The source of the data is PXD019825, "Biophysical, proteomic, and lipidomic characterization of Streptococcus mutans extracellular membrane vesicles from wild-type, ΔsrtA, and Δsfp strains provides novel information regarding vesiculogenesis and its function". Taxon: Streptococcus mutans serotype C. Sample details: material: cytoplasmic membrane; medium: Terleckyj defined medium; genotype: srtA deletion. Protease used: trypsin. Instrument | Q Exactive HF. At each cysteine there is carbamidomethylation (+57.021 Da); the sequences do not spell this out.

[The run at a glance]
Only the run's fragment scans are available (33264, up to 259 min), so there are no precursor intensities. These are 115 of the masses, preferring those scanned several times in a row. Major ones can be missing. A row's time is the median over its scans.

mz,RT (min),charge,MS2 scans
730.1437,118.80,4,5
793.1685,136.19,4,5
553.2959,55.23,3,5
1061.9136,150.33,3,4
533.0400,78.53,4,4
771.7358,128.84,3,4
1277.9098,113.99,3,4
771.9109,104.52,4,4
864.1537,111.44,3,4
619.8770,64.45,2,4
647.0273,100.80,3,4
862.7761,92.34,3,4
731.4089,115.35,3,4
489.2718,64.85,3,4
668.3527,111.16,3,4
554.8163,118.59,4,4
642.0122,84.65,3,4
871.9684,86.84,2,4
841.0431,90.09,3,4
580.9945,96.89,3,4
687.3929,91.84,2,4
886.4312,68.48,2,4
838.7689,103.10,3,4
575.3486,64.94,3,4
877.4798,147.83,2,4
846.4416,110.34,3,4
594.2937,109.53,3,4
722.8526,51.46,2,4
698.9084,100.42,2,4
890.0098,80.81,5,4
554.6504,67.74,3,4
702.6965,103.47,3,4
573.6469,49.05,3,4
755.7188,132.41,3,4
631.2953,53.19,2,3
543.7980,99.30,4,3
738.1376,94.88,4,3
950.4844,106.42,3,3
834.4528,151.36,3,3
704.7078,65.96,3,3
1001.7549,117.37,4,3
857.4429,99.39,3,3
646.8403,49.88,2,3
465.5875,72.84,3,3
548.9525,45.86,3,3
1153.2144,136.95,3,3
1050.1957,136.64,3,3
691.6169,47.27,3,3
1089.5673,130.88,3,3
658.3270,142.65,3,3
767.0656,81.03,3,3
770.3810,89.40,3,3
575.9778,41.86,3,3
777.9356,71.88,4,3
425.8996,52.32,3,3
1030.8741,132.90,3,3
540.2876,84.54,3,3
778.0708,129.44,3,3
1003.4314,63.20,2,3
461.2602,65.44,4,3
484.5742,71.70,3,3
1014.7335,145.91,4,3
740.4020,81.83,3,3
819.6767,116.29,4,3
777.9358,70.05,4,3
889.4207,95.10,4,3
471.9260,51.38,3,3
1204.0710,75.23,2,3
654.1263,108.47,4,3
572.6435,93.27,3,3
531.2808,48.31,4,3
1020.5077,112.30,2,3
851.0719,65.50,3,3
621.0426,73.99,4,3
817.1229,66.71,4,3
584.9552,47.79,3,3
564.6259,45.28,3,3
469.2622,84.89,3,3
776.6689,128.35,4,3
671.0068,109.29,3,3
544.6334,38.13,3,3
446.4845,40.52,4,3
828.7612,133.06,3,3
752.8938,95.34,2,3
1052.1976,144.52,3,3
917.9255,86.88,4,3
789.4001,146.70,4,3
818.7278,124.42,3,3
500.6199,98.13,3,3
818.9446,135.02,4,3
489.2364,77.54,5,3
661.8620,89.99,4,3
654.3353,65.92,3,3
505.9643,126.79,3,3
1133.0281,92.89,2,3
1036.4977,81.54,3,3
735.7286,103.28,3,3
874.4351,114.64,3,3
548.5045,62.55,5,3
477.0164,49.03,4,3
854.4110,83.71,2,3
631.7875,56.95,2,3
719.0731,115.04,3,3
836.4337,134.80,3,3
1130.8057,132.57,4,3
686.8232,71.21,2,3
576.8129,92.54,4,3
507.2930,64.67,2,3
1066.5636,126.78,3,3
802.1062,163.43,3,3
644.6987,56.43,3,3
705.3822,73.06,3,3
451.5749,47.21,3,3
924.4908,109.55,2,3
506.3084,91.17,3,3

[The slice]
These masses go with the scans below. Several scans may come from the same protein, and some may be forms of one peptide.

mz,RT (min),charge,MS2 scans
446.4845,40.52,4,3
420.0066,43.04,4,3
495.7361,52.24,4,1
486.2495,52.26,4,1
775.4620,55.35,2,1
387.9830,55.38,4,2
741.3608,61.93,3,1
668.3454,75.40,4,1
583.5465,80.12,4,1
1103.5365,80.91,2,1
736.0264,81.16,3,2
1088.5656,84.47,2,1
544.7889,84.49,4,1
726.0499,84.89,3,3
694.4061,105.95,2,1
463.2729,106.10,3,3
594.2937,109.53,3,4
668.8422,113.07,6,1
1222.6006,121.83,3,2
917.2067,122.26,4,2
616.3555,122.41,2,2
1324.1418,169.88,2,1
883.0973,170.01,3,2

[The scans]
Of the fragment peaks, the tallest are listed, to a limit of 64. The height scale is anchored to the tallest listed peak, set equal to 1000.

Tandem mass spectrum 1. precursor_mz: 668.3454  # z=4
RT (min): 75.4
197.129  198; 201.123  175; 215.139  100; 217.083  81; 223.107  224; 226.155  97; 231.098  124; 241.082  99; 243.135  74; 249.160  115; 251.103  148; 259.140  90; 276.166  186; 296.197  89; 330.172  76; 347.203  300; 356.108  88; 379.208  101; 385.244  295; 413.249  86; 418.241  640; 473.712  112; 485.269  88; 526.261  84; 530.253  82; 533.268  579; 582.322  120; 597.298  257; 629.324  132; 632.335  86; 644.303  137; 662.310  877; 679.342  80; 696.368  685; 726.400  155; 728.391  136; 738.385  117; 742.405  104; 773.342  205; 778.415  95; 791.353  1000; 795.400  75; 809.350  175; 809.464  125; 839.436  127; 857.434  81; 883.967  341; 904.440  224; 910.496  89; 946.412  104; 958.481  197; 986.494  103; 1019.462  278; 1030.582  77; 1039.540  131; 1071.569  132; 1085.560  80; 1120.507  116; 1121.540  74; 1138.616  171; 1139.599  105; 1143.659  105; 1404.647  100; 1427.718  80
Explained peaks:
ion	m/z
y2+	276.166
y3+	347.203
y4+	418.241
y5+	533.268
y6+	662.310
y7+	791.353
y8+	904.440
y9+	1019.462
y10+	1120.507
y13+	1404.647
b5+	526.261
b6+	597.298
b7+	696.368
b9+	910.496
b10+	1039.540
b11+	1138.616
b14++	726.400
b17++	883.967
y2-NH3+	259.140
y6-H2O+	644.303
y7-H2O+	773.342
b4-H2O+	379.208
b7-NH3+	679.342
internal-IT-H2O	197.129
internal-VT	201.123
internal-IT	215.139
internal-TD	217.083
internal-PK	226.155
internal-TE	231.098
internal-IE	243.135
internal-AVIT	385.244
internal-VKGQ	413.249
internal-PKGEAV	582.322
Best match: NPKGEAVITEVKGQVTDIEEDAATR
Reliability: 99%
Close rivals: none close
Protein: DNA-directed RNA polymerase subunit beta' (rpoC, Q8DS47)

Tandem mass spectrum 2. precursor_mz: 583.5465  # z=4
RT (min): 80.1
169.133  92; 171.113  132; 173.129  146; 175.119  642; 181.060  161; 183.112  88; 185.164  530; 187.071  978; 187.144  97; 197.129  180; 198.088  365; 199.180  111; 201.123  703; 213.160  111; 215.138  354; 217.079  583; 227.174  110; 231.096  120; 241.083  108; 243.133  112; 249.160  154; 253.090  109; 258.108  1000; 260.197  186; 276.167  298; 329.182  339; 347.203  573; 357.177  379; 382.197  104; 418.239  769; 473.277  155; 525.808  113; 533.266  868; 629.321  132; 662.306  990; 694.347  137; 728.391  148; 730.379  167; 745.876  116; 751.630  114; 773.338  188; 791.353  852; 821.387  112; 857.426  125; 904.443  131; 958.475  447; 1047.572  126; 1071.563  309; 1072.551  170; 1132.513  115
Compared with scan 1, this peptide measures about 339.20 Da lighter. Recurring here: that scan's y2+, y3+, y4+, y5+, y6+, y7+ and y8+. Moved by the same mass: that scan's b5+ to 187.071 (b2+ here), b6+ to 258.108 (b3+ here), b7+ to 357.177 (b4+ here).
Explained peaks:
ion	m/z
y1+	175.119
y2+	276.167
y3+	347.203
y4+	418.239
y5+	533.266
y6+	662.306
y7+	791.353
y8+	904.443
b2+	187.071
b3+	258.108
b4+	357.177
y7-H2O+	773.338
a4+	329.182
internal-AV	171.113
internal-VT-CO	173.129
internal-VT-H2O	183.112
internal-VI-CO	185.164
internal-IT-CO	187.144
internal-IT-H2O	197.129
internal-VT	201.123
internal-VI	213.160
internal-IT	215.138
internal-TE	231.096
internal-IE	243.133
Best match: GEAVITEVKGQVTDIEEDAATR
Reliability: 99%
Close rivals: none close
Protein: DNA-directed RNA polymerase subunit beta' (rpoC, Q8DS47)

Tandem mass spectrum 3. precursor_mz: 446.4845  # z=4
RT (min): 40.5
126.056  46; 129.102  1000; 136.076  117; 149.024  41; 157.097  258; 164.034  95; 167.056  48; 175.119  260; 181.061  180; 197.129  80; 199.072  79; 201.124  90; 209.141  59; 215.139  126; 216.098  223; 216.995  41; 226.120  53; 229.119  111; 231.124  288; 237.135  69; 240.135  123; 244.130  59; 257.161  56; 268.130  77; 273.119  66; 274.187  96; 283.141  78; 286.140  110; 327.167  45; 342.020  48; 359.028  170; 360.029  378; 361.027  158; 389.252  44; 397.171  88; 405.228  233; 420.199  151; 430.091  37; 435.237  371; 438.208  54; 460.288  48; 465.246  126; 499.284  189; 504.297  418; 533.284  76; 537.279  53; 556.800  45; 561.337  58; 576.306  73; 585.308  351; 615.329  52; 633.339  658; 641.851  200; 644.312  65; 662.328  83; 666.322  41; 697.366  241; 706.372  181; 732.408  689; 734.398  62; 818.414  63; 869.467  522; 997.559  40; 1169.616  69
Explained peaks:
ion	m/z
y1+	175.119
y2+	274.187
y3+	405.228
y4+	504.297
y5+	633.339
y6+	732.408
y7+	869.467
y7++	435.237
y8+	997.559
y8++	499.284
y9++	556.800
y10+	1169.616
y10++	585.308
y11++	641.851
y12++	706.372
b2+	216.098
b3+	273.119
y2-NH3+	257.161
y5-H2O+	615.329
y10-H2O++	576.306
y12-H2O++	697.366
b2-NH3+	199.072
internal-GV-CO	129.102
internal-GV	157.097
internal-VE-CO	201.124
internal-HV-CO	209.141
internal-VE	229.119
internal-HV	237.135
internal-DK	244.130
internal-GVE-H2O	268.130
internal-GVE	286.140
internal-GDKH	438.208
internal-HVEV	465.246
Best match: SQGVEIGDKHVEVMVR
Reliability: 99%
Close rivals: none close
Protein: DNA-directed RNA polymerase subunit beta' (rpoC, Q8DS47)

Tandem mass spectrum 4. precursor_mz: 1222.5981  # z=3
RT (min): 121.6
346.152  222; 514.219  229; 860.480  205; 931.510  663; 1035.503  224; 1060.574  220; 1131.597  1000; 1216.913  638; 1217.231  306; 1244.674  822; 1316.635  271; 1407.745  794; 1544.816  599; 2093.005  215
Explained peaks:
ion	m/z
y8+	860.480
y9+	931.510
y10+	1060.574
y11+	1131.597
y12+	1244.674
y13+	1407.745
y14+	1544.816
b10+	1035.503
b3-H2O+	346.152
prec-NH3+++	1216.913
Best match: HPETGEIIASPDTLITEDMAHYIAEAGVSEVTIR
Reliability: 60%
Close rivals: none close
Protein: DNA-directed RNA polymerase subunit beta' (rpoC, Q8DS47), if the peptide is right

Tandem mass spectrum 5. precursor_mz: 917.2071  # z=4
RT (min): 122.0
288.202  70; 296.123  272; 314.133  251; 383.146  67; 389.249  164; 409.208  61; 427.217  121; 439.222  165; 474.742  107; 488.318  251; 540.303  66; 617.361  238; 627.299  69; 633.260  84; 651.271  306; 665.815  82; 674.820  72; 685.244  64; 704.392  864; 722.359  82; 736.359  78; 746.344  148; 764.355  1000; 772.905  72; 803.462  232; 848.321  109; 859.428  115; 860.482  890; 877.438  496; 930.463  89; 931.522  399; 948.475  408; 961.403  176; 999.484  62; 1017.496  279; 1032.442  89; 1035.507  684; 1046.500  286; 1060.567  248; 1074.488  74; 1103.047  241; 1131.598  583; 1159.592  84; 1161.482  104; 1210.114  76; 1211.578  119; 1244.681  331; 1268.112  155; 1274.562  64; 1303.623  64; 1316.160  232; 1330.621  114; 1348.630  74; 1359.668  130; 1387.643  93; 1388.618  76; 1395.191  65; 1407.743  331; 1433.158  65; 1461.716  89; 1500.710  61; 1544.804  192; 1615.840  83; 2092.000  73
Explained peaks:
ion	m/z
y2+	288.202
y3+	389.249
y4+	488.318
y5+	617.361
y6+	704.392
y7+	803.462
y8+	860.482
y9+	931.522
y10+	1060.567
y11+	1131.598
y12+	1244.681
y13+	1407.743
y14+	1544.804
y14++	772.905
y15+	1615.840
y19+	2092.000
y19++	1046.500
y20++	1103.047
y21++	1159.592
y22++	1210.114
y24++	1316.160
y25++	1359.668
y26++	1395.191
y26+++	930.463
b6+	651.271
b7+	764.355
b8+	877.438
b8++	439.222
b9+	948.475
b9++	474.742
b10+	1035.507
b13+	1348.630
b13++	674.820
b14+	1461.716
b23++	1268.112
b24++	1303.623
b6-H2O+	633.260
b7-H2O+	746.344
b8-H2O+	859.428
b10-H2O+	1017.496
b13-H2O+	1330.621
b13-H2O++	665.815
b14-H2O++	722.359
a7+	736.359
internal-PDT-H2O	296.123
internal-PDT	314.133
internal-PDTL	427.217
internal-PDTLI	540.303
internal-PETGEI	627.299
Best match: HPETGEIIASPDTLITEDMAHYIAEAGVSEVTIR
Reliability: 99%
Close rivals: none close
Protein: DNA-directed RNA polymerase subunit beta' (rpoC, Q8DS47)

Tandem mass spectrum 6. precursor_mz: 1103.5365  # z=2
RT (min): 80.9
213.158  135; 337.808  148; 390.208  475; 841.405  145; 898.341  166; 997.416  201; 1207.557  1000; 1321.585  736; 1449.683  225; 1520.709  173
Explained peaks:
ion	m/z
y4+	390.208
y8+	898.341
y9+	997.416
y11+	1207.557
y12+	1321.585
y13+	1449.683
y14+	1520.709
b2+	213.158
Best match: LVETQDAKNPIVMMMDSGAR
Reliability: 90%
Close rivals: none close
Protein: DNA-directed RNA polymerase subunit beta' (rpoC, Q8DS47)

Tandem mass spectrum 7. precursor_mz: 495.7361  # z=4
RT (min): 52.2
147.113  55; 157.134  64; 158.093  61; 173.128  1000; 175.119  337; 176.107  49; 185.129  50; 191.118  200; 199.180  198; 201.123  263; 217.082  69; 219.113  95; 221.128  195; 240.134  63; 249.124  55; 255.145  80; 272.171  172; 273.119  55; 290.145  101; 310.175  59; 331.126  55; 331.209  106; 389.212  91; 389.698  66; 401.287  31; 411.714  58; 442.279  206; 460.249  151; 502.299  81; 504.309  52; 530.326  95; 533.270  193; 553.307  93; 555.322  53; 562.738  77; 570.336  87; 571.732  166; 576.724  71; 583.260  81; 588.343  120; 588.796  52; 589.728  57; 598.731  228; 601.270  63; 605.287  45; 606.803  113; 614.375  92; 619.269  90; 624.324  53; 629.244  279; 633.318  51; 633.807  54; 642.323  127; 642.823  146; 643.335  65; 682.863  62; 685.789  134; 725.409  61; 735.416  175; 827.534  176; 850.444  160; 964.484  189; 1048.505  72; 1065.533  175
Explained peaks:
ion	m/z
y1+	175.119
y2+	272.171
y4+	442.279
y5+	570.336
y11++	605.287
b2+	249.124
b6+	601.270
b12++	598.731
y1-NH3+	158.093
y2-NH3+	255.145
y5-NH3+	553.307
b6-H2O+	583.260
b12-H2O++	589.728
a2+	221.128
internal-ASN	273.119
Best match: TFHTGGVASNADITQGLPR with a calcium ion in place of two protons (+37.947 Da); the site is not settled
Reliability: 40%
Close rivals: none close
Protein: DNA-directed RNA polymerase subunit beta' (rpoC, Q8DS47), if the peptide is right

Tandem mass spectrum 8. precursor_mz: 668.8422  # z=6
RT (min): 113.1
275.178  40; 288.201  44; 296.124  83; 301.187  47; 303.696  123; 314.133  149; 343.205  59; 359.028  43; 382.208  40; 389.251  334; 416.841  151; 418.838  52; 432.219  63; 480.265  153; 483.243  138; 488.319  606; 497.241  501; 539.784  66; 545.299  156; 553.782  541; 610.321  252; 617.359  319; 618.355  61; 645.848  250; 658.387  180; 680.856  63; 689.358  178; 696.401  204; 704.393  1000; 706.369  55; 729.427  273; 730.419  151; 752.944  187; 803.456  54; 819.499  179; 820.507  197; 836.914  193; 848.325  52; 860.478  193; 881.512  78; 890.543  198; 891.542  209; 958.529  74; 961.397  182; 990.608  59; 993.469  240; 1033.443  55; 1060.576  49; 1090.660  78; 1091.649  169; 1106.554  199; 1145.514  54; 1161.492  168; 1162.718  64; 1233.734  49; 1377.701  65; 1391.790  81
Against scan 5, the neutral mass is about 342.21 Da heavier. The peaks in common include scan 5's y2+, y3+, y4+, y5+, y6+, y7+, y8+ and y10+. Shifted by that mass, divided by the ion's charge: scan 5's b6+ to 993.469 (b9+ here), b7+ to 1106.554 (b10+ here), b8++ to 610.321 (b11++ here), b9++ to 645.848 (b12++ here), b10+ to 1377.701 (b13+ here).
Explained peaks:
ion	m/z
y2+	288.201
y3+	389.251
y4+	488.319
y5+	617.359
y6+	704.393
y7+	803.456
y8+	860.478
y10+	1060.576
b3+	343.205
b4+	480.265
b6+	706.369
b9+	993.469
b9++	497.241
b10+	1106.554
b10++	553.782
b11++	610.321
b12++	645.848
b13+	1377.701
b13++	689.358
b13-NH3++	680.856
b16-H2O++	836.914
internal-PDT-H2O	296.124
internal-PDT	314.133
Best match: SVRHPETGEIIASPDTLITEDMAHYIAEAGVSEVTIR
Reliability: 90%
Close rivals: none close
Protein: DNA-directed RNA polymerase subunit beta' (rpoC, Q8DS47)
Probably co-isolated: VLADFAEATQDIAIIEQR/3 at m/z 668.35, with y3+ 432.219, y4+ 545.299, y5+ 658.387, y6+ 729.427

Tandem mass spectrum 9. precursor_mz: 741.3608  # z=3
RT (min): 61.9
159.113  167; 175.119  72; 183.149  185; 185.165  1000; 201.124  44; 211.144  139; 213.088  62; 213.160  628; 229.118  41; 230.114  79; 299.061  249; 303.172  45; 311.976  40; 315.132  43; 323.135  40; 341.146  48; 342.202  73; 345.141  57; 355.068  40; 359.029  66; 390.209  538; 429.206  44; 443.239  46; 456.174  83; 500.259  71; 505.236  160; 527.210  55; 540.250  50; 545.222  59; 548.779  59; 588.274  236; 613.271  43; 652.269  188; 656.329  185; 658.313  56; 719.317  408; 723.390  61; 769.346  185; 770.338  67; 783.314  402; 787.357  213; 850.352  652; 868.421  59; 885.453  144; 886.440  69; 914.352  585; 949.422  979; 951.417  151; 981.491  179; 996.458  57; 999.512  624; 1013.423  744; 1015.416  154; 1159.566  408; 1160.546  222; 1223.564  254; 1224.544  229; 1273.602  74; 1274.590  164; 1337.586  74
Relative to scan 6, the neutral mass is about 16.00 Da heavier. Shared peaks include that scan's b2+ and y4+. Moved by the same mass: scan 6's y8+ to 914.352, y9+ to 1013.423, y11+ to 1223.564, y12+ to 1337.586.
Explained peaks:
ion	m/z
y1+	175.119
y3+	303.172
y4+	390.209
y5+	505.236
y6+	652.269
y7+	783.314
y8+	914.352
y9+	1013.423
y11+	1223.564
y12+	1337.586
b2+	213.160
b3+	342.202
b8+	885.453
b8++	443.239
b9+	999.512
b9++	500.259
b10++	548.779
y6-CH4SO+	588.274
y7-CH4SO+	719.317
y8-CH4SO+	850.352
y9-CH4SO+	949.422
y11-CH4SO+	1159.566
y12-CH4SO+	1273.602
y18-H2O++	996.458
b9-H2O+	981.491
a2+	185.165
internal-PI-CO	183.149
internal-VE-CO	201.124
internal-PI	211.144
internal-VE	229.118
internal-TQ	230.114
internal-QDA	315.132
internal-TQD	345.141
internal-DAKN	429.206
Best match: LVETQDAKNPIVMMM(+15.99)DSGAR
Reliability: 95%
Close rivals: none close
Protein: DNA-directed RNA polymerase subunit beta' (rpoC, Q8DS47)

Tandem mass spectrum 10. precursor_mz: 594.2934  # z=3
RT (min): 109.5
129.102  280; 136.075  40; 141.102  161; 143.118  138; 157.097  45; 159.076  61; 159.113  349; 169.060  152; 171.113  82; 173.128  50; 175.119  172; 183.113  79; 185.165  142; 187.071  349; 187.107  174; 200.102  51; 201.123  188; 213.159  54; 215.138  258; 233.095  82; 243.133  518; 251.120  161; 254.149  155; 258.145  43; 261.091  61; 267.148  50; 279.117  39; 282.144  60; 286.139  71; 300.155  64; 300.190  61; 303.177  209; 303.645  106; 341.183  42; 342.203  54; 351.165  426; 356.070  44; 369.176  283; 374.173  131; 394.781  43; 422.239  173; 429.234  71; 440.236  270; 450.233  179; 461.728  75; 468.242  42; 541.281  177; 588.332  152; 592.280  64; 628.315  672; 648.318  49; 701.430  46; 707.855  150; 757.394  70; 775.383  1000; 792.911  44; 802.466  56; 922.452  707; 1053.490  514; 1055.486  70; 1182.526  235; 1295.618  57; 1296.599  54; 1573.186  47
Explained peaks:
ion	m/z
y1+	175.119
y3+	303.177
y4+	440.236
y5+	541.281
y6+	628.315
y7+	775.383
y8+	922.452
y8++	461.728
y9+	1053.490
y10+	1182.526
y11+	1295.618
y11++	648.318
b2+	187.071
b3+	300.155
b2-H2O+	169.060
b3-H2O+	282.144
b4-H2O+	369.176
b5-H2O+	468.242
a2+	159.076
internal-GL-CO	143.118
internal-SV-CO	159.113
internal-GL	171.113
internal-LS-CO	173.128
internal-LS-H2O	183.113
internal-VL-CO	185.165
internal-SV	187.107
internal-LS	201.123
internal-VL	213.159
internal-LE-CO	215.138
internal-EM-CO	233.095
internal-LE	243.133
internal-MF-CO	251.120
internal-GLS	258.145
internal-EM	261.091
internal-MF	279.117
internal-LSV	300.190
internal-VLE	342.203
internal-LEM	374.173
internal-SVLE	429.234
Best match: EGLSVLEMFFSTHGAR
Reliability: 99%
Close rivals: none close
Protein: DNA-directed RNA polymerase subunit beta' (rpoC, Q8DS47)

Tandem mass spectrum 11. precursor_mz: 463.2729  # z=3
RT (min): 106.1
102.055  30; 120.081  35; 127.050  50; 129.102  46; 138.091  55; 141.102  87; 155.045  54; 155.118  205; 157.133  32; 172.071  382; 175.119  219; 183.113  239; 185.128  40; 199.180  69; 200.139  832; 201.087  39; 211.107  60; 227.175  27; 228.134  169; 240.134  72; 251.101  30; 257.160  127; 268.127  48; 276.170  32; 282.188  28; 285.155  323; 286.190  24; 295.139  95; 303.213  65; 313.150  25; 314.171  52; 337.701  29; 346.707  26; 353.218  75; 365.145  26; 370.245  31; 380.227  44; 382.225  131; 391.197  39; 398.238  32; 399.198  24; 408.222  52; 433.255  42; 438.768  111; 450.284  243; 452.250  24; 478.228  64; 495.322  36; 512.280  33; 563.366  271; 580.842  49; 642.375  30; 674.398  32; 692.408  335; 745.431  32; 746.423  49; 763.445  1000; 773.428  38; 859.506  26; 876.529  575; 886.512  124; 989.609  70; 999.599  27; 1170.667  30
Explained peaks:
ion	m/z
y1+	175.119
y2+	303.213
y3+	450.284
y4+	563.366
y4++	282.188
y5+	692.408
y5++	346.707
y6+	763.445
y6++	382.225
y7+	876.529
y7++	438.768
y8+	989.609
y10++	580.842
b2+	228.134
b3+	285.155
b4+	399.198
b5+	512.280
y2-NH3+	286.190
y3-NH3+	433.255
y5-H2O+	674.398
y5-H2O++	337.701
y6-H2O+	745.431
y6-NH3+	746.423
y7-NH3+	859.506
b2-NH3+	211.107
b3-NH3+	268.127
a2+	200.139
a3+	257.160
internal-IA-CO	157.133
internal-GN	172.071
internal-IA	185.128
internal-II-CO	199.180
internal-AE	201.087
internal-II	227.175
internal-FK	276.170
internal-IAE	314.171
internal-LGNI	398.238
E immonium	102.055
F immonium	120.081
Best match: NLGNIIAEIFKR
Reliability: 99%
Close rivals: none close
Protein: DNA-directed RNA polymerase subunit beta' (rpoC, Q8DS47)

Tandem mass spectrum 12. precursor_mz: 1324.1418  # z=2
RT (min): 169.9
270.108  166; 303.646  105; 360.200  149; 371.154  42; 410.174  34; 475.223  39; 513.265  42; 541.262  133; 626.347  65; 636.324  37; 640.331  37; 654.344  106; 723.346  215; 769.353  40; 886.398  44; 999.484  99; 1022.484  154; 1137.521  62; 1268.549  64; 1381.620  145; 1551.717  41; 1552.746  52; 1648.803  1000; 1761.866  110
Explained peaks:
ion	m/z
y3+	360.200
y4+	475.223
y6+	723.346
y9+	1022.484
y10+	1137.521
y11+	1268.549
y12+	1381.620
y14+	1551.717
y15+	1648.803
y16+	1761.866
b9+	886.398
b10+	999.484
internal-DPG	270.108
internal-PGDT	371.154
internal-PGDTGL	541.262
Best match: VMDPGDTGLLPGILMDIADFTDANR
Reliability: 90%
Close rivals: none close
Protein: DNA-directed RNA polymerase subunit beta' (rpoC, Q8DS47)

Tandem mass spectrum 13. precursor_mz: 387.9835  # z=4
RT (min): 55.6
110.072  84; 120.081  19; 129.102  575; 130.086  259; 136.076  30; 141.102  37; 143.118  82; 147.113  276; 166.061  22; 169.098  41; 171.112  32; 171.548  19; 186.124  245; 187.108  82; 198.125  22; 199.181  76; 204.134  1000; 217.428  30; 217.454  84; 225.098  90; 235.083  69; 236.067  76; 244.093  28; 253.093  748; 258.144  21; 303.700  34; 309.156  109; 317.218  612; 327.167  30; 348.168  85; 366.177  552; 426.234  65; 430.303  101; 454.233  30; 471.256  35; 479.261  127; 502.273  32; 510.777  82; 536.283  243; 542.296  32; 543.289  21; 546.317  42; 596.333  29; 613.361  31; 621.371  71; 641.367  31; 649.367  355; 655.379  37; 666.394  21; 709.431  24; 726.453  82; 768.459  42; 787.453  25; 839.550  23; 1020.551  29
Explained peaks:
ion	m/z
y1+	147.113
y2+	204.134
y3+	317.218
y4+	430.303
b2+	253.093
b3+	366.177
b4+	479.261
b5+	536.283
b6+	649.367
b9+	1020.551
b9++	510.777
y1-H2O+	129.102
y1-NH3+	130.086
y2-H2O+	186.124
y2-NH3+	187.108
b2-H2O+	235.083
b3-H2O+	348.168
a2+	225.098
a6+	621.371
internal-LG-CO	143.118
internal-LG	171.112
internal-EN	244.093
internal-KE	258.144
internal-KENV	471.256
H immonium	110.072
Best match: DHLLGLKENVIIGK
Reliability: 99%
Close rivals: none close
Protein: DNA-directed RNA polymerase subunit beta' (rpoC, Q8DS47)

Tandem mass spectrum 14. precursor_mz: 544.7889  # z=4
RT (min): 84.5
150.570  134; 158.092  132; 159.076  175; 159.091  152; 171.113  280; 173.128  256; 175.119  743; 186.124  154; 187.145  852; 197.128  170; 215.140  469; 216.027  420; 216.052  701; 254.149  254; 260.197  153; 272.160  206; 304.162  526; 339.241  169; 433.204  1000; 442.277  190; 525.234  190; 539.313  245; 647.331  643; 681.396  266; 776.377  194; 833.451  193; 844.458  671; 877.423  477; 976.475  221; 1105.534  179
Explained peaks:
ion	m/z
y1+	175.119
y2+	304.162
y3+	433.204
y5+	647.331
y6+	776.377
y7+	877.423
y9+	1105.534
b2+	171.113
b3+	272.160
y1-NH3+	158.092
b3-H2O+	254.149
b6-H2O+	539.313
internal-GK	186.124
internal-LT-CO	187.145
internal-LT-H2O	197.128
internal-LT	215.140
Best match: GLTITAITDGKEVTETLEER
Reliability: 90%
Close rivals: none close
Protein: DNA-directed RNA polymerase subunit beta' (rpoC, Q8DS47)

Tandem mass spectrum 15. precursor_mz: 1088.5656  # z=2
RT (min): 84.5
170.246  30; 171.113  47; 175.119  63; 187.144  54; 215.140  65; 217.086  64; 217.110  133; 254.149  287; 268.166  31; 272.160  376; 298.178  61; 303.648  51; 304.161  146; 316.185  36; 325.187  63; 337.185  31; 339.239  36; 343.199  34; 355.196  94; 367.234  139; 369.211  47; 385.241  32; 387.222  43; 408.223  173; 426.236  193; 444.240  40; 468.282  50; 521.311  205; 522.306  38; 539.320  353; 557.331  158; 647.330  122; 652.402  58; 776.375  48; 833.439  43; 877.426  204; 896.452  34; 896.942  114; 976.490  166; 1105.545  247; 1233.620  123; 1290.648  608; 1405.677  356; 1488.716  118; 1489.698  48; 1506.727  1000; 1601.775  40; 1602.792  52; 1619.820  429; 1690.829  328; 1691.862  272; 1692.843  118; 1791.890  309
The same neutral mass as scan 14, at another charge and at about the same time. Shared peaks include scan 14's b2+, b3+, y1+, y2+, y5+, y6+, y7+ and y9+.
Explained peaks:
ion	m/z
y1+	175.119
y2+	304.161
y5+	647.330
y6+	776.375
y7+	877.426
y8+	976.490
y9+	1105.545
y10+	1233.620
y11+	1290.648
y12+	1405.677
y13+	1506.727
y14+	1619.820
y15+	1690.829
y16+	1791.890
y16++	896.452
b2+	171.113
b3+	272.160
b4+	385.241
b6+	557.331
y13-H2O+	1488.716
y13-NH3+	1489.698
y14-H2O+	1601.775
y14-NH3+	1602.792
b3-H2O+	254.149
b4-H2O+	367.234
b5-H2O+	468.282
b6-H2O+	539.320
b7-H2O+	652.402
internal-LT-CO	187.144
internal-LT	215.140
internal-TIT-H2O	298.178
internal-TIT	316.185
internal-TITA	387.222
Best match: GLTITAITDGKEVTETLEER
Reliability: 99%
Close rivals: none close
Protein: DNA-directed RNA polymerase subunit beta' (rpoC, Q8DS47)

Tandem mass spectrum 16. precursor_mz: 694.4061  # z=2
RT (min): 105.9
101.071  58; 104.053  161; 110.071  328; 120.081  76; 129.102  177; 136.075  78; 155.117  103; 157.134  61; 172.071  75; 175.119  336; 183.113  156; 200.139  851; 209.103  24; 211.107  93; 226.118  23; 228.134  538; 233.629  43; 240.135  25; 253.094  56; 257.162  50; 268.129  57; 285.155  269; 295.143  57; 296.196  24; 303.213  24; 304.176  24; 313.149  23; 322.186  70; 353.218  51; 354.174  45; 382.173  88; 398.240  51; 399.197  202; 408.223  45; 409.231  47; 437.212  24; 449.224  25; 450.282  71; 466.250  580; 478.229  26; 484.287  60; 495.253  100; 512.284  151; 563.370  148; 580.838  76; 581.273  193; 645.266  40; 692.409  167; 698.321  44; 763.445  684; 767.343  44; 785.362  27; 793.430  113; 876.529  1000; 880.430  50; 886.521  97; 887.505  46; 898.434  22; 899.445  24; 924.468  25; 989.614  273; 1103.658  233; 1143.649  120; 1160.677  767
Same neutral mass as scan 11, in a different charge state and at about the same time. Shared peaks include scan 11's y2+, y3+, y4+, y5+, y6+, y7+, y8+ and y10++.
Explained peaks:
ion	m/z
y1+	175.119
y2+	303.213
y3+	450.282
y4+	563.370
y5+	692.409
y6+	763.445
y7+	876.529
y8+	989.614
y9+	1103.658
y10+	1160.677
y10++	580.838
b2+	228.134
b3+	285.155
b4+	399.197
b5+	512.284
y10-NH3+	1143.649
b2-NH3+	211.107
b3-NH3+	268.129
b4-NH3+	382.173
b5-NH3+	495.253
a2+	200.139
a3+	257.162
a5+	484.287
internal-GN	172.071
internal-LGNI	398.240
F immonium	120.081
Best match: NLGNIIAEIFKR
Reliability: 99%
Close rivals: none close
Protein: DNA-directed RNA polymerase subunit beta' (rpoC, Q8DS47)
Probably co-isolated: ALHDNFSIKEGLMTTIHAYTGDQMVLDGPHR/5 at m/z 694.34, with b3+ 322.186, y3+ 409.231, b4+ 437.212, y4+ 466.250, b6+ 698.321, b7+ 785.362, y7+ 793.430, y8+ 924.468

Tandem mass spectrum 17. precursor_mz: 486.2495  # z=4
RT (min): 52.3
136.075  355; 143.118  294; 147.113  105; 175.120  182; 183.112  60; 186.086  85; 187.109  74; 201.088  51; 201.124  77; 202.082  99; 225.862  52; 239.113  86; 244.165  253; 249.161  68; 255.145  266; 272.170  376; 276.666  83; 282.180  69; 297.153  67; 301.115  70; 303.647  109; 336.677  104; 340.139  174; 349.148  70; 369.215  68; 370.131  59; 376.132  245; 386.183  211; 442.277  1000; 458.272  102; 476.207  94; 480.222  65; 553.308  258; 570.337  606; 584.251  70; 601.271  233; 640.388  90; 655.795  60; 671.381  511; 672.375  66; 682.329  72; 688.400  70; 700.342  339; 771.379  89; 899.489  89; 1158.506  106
Explained peaks:
ion	m/z
y1+	175.120
y2+	272.170
y4+	442.277
y5+	570.337
y6+	671.381
y8+	899.489
b3+	386.183
b6+	601.271
b7+	700.342
b8+	771.379
b12+	1158.506
y2-NH3+	255.145
y5-NH3+	553.308
b7-H2O+	682.329
internal-NA	186.086
internal-SN	202.082
internal-HT	239.113
internal-NAD	301.115
Best match: TFHTGGVASNADITQGLPR
Reliability: 99%
Close rivals: none close
Protein: DNA-directed RNA polymerase subunit beta' (rpoC, Q8DS47)

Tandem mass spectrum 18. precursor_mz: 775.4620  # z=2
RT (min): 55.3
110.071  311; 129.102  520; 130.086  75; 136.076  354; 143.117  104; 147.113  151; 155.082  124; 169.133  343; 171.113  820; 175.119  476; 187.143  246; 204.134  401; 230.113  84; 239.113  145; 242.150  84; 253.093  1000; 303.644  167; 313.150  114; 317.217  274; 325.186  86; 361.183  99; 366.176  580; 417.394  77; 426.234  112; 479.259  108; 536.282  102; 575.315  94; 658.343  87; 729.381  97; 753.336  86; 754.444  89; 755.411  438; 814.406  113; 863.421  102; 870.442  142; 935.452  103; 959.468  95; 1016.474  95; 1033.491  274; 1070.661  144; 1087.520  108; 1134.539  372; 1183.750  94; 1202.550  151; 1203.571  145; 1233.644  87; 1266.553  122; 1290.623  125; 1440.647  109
Explained peaks:
ion	m/z
y1+	147.113
y2+	204.134
y3+	317.217
y10+	1070.661
y11+	1183.750
b2+	253.093
b3+	366.176
b4+	479.259
b5+	536.282
y1-H2O+	129.102
y1-NH3+	130.086
y7-H2O+	754.444
H immonium	110.071
Best match: DHLLGLKENVIIGK isolated at M+1
Reliability: 98%
Close rivals: none close
Protein: DNA-directed RNA polymerase subunit beta' (rpoC, Q8DS47)

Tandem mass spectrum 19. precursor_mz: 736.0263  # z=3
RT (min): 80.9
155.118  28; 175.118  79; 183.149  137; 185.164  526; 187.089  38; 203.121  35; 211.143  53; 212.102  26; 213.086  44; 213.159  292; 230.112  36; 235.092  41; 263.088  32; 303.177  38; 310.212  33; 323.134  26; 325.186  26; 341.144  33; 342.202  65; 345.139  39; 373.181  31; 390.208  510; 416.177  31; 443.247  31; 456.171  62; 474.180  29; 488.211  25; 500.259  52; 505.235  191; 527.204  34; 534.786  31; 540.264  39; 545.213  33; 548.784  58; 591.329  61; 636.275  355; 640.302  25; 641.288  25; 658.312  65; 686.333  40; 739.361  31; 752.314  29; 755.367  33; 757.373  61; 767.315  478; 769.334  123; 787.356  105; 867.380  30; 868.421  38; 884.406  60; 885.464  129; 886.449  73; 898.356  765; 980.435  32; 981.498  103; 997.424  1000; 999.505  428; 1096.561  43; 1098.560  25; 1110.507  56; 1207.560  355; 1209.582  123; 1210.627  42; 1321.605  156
Same neutral mass as scan 6, at another charge and at about the same time. Recurring here: that scan's b2+, y4+, y8+, y9+, y11+ and y12+.
Explained peaks:
ion	m/z
y1+	175.118
y3+	303.177
y4+	390.208
y5+	505.235
y6+	636.275
y7+	767.315
y8+	898.356
y9+	997.424
y10+	1110.507
y11+	1207.560
y12+	1321.605
b2+	213.159
b3+	342.202
b4+	443.247
b6+	686.333
b7+	757.373
b8+	885.464
b9+	999.505
b9++	500.259
b10+	1096.561
b10++	548.784
y4-NH3+	373.181
y5-NH3+	488.211
b7-H2O+	739.361
b9-H2O+	981.498
a2+	185.164
internal-PI-CO	183.149
internal-PI	211.143
internal-NP	212.102
internal-TQ	230.112
internal-MM-CO	235.092
internal-MM	263.088
internal-PIV	310.212
internal-NPI	325.186
internal-TQD	345.139
internal-TQDA	416.177
internal-ETQD	474.180
Best match: LVETQDAKNPIVMMMDSGAR
Reliability: 99%
Close rivals: none close
Protein: DNA-directed RNA polymerase subunit beta' (rpoC, Q8DS47)

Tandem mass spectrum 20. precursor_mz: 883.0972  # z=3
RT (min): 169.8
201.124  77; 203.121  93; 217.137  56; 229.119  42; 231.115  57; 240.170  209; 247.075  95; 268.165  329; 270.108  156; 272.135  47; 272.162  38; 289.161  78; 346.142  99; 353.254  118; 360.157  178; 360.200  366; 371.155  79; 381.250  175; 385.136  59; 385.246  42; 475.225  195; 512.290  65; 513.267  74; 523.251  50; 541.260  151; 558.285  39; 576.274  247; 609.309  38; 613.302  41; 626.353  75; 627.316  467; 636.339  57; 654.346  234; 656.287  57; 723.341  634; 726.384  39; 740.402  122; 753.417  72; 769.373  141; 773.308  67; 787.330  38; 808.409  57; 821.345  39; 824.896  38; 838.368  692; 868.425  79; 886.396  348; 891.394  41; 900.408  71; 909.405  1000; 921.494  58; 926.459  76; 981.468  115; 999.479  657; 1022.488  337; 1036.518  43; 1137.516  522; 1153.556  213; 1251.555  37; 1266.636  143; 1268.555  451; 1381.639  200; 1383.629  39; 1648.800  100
The same neutral mass as scan 12, in a different charge state and at about the same time. Shared peaks include that scan's y3+, y4+, y6+, y9+, y10+, y11+, y12+ and y15+.
Explained peaks:
ion	m/z
y2+	289.161
y3+	360.200
y4+	475.225
y5+	576.274
y6+	723.341
y7+	838.368
y8+	909.405
y9+	1022.488
y10+	1137.516
y11+	1268.555
y12+	1381.639
y15+	1648.800
y15++	824.896
b2+	231.115
b3+	346.142
b8+	773.308
b9+	886.396
b10+	999.479
b12+	1153.556
b13+	1266.636
y2-NH3+	272.135
y7-NH3+	821.345
y8-H2O+	891.394
b10-H2O+	981.468
a2+	203.121
internal-DI-CO	201.124
internal-DI	229.119
internal-MD	247.075
internal-LPG	268.165
internal-DPG	270.108
internal-TGL	272.162
internal-LMD	360.157
internal-PGDT	371.155
internal-GLLP	381.250
internal-DPGD	385.136
internal-TGLL	385.246
internal-PGILM	512.290
internal-PGDTGL	541.260
internal-PGILMD	627.316
Best match: VMDPGDTGLLPGILMDIADFTDANR
Reliability: 99%
Close rivals: none close
Protein: DNA-directed RNA polymerase subunit beta' (rpoC, Q8DS47)

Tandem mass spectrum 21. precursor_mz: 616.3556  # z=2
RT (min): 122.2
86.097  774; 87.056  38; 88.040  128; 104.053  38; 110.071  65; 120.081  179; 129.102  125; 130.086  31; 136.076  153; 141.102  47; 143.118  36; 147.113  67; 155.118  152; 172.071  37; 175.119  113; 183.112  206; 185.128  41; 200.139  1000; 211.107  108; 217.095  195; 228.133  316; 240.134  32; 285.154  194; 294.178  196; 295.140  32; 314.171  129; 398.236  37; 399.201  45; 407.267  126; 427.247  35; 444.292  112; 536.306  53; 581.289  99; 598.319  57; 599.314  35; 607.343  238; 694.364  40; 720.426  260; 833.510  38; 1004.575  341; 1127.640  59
Against scan 11, the neutral mass is about 156.10 Da lighter. Shared peaks include that scan's b2+, b3+ and b4+. Moved by the same mass: that scan's y2+ to 147.113 (y1+ here), y3+ to 294.178 (y2+ here), y4+ to 407.267 (y3+ here), y5+ to 536.306 (y4+ here), y6+ to 607.343 (y5+ here).
Explained peaks:
ion	m/z
y1+	147.113
y2+	294.178
y3+	407.267
y4+	536.306
y5+	607.343
y6+	720.426
y7+	833.510
y9+	1004.575
b2+	228.133
b3+	285.154
b4+	399.201
y1-H2O+	129.102
y1-NH3+	130.086
b2-NH3+	211.107
a1+	87.056
a2+	200.139
internal-GN	172.071
internal-IA	185.128
internal-IAE	314.171
internal-LGNI	398.236
L/I immonium	86.097
F immonium	120.081
Best match: NLGNIIAEIFK
Reliability: 99%
Close rivals: none close
Protein: DNA-directed RNA polymerase subunit beta' (rpoC, Q8DS47)

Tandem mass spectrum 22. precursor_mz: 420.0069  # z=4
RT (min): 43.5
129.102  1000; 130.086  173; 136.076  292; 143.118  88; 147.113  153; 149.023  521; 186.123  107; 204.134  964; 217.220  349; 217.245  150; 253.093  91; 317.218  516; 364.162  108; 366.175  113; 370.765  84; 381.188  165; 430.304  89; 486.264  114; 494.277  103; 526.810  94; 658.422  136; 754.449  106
Against scan 13, the neutral mass is about 128.09 Da heavier. Recurring here: scan 13's y1+, y2+, y3+ and y4+. Shifted by that mass: that scan's b2+ to 381.188 (b3+ here), b3+ to 494.277 (b4+ here).
Explained peaks:
ion	m/z
y1+	147.113
y2+	204.134
y3+	317.218
y4+	430.304
b3+	381.188
b4+	494.277
y1-H2O+	129.102
y1-NH3+	130.086
y2-H2O+	186.123
y7-H2O+	754.449
b3-NH3+	364.162
internal-DH	253.093
internal-DHL	366.175
Best match: KDHLLGLKENVIIGK
Reliability: 90%
Close rivals: none close
Protein: DNA-directed RNA polymerase subunit beta' (rpoC, Q8DS47)

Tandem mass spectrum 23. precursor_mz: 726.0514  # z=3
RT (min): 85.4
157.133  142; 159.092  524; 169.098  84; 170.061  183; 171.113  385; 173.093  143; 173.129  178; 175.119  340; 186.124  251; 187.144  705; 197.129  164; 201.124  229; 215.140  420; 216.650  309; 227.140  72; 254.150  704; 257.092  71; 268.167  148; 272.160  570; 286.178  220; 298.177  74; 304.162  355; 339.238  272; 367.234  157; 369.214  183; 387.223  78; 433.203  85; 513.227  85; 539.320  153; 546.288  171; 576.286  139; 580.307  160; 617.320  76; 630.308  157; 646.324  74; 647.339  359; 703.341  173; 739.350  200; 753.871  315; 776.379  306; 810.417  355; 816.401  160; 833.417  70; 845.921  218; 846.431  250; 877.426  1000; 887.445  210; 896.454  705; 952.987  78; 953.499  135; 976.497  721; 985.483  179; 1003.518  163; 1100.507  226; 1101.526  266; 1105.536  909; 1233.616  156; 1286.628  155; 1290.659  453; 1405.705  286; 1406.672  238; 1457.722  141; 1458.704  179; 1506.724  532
Same neutral mass as scan 14, at another charge. Shared peaks include that scan's b3+, y1+, y2+, y3+, y5+, y6+, y7+ and y9+.
Explained peaks:
ion	m/z
y1+	175.119
y2+	304.162
y3+	433.203
y4+	546.288
y5+	647.339
y6+	776.379
y7+	877.426
y8+	976.497
y9+	1105.536
y10++	617.320
y11+	1290.659
y12++	703.341
y13+	1506.724
y13++	753.871
y14++	810.417
y15++	845.921
y16++	896.454
y17++	952.987
y18++	1003.518
b2+	171.113
b3+	272.160
y5-NH3+	630.308
y16-H2O++	887.445
b3-H2O+	254.150
b4-H2O+	367.234
b6-H2O+	539.320
internal-TA	173.093
internal-VT-CO	173.129
internal-GK	186.124
internal-LT-CO	187.144
internal-LT-H2O	197.129
internal-VT	201.124
internal-LT	215.140
internal-ITA-H2O	268.167
internal-ITA	286.178
internal-TITA	387.223
Best match: GLTITAITDGKEVTETLEER
Reliability: 99%
Close rivals: none close
Protein: DNA-directed RNA polymerase subunit beta' (rpoC, Q8DS47)

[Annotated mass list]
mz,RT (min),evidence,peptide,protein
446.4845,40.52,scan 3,SQGVEIGDKHVEVMVR,rpoC
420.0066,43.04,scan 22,KDHLLGLKENVIIGK,rpoC
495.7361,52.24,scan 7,TFHTGGVASNADITQGLPR with a calcium ion in place of two protons (+37.947 Da) (unlocalised) (only a guess),"rpoC, if the peptide is right"
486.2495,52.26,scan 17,TFHTGGVASNADITQGLPR,rpoC
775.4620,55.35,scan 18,DHLLGLKENVIIGK isolated at M+1,rpoC
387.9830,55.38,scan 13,DHLLGLKENVIIGK,rpoC
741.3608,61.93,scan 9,LVETQDAKNPIVMMM(+15.99)DSGAR,rpoC
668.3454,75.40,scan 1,NPKGEAVITEVKGQVTDIEEDAATR,rpoC
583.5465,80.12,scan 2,GEAVITEVKGQVTDIEEDAATR,rpoC
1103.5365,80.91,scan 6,LVETQDAKNPIVMMMDSGAR,rpoC
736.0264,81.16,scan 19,LVETQDAKNPIVMMMDSGAR,rpoC
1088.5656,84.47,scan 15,GLTITAITDGKEVTETLEER,rpoC
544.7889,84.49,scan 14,GLTITAITDGKEVTETLEER,rpoC
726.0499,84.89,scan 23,GLTITAITDGKEVTETLEER,rpoC
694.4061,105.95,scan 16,NLGNIIAEIFKR,rpoC
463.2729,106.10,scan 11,NLGNIIAEIFKR,rpoC
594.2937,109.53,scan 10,EGLSVLEMFFSTHGAR,rpoC
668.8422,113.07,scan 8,SVRHPETGEIIASPDTLITEDMAHYIAEAGVSEVTIR,rpoC
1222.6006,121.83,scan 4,HPETGEIIASPDTLITEDMAHYIAEAGVSEVTIR (uncertain),"rpoC, if the peptide is right"
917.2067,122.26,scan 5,HPETGEIIASPDTLITEDMAHYIAEAGVSEVTIR,rpoC
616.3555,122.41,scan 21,NLGNIIAEIFK,rpoC
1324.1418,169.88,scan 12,VMDPGDTGLLPGILMDIADFTDANR,rpoC
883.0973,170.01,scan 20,VMDPGDTGLLPGILMDIADFTDANR,rpoC

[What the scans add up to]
- Scans 1, 2, 3, 5, 6, 8, 9, 10, 11, 12, 13, 14, 15, 16, 17, 18, 19, 20, 21, 22 and 23: 14 peptides of DNA-directed RNA polymerase subunit beta' (rpoC, Q8DS47). These scans cover residues 620-631, 717-736, 770-785, 824-843, 852-888, 939-957, 966-990, 1060-1075, 1083-1107 and 1158-1172 of its 1209 residues. Scans 4 and 7 may belong here too.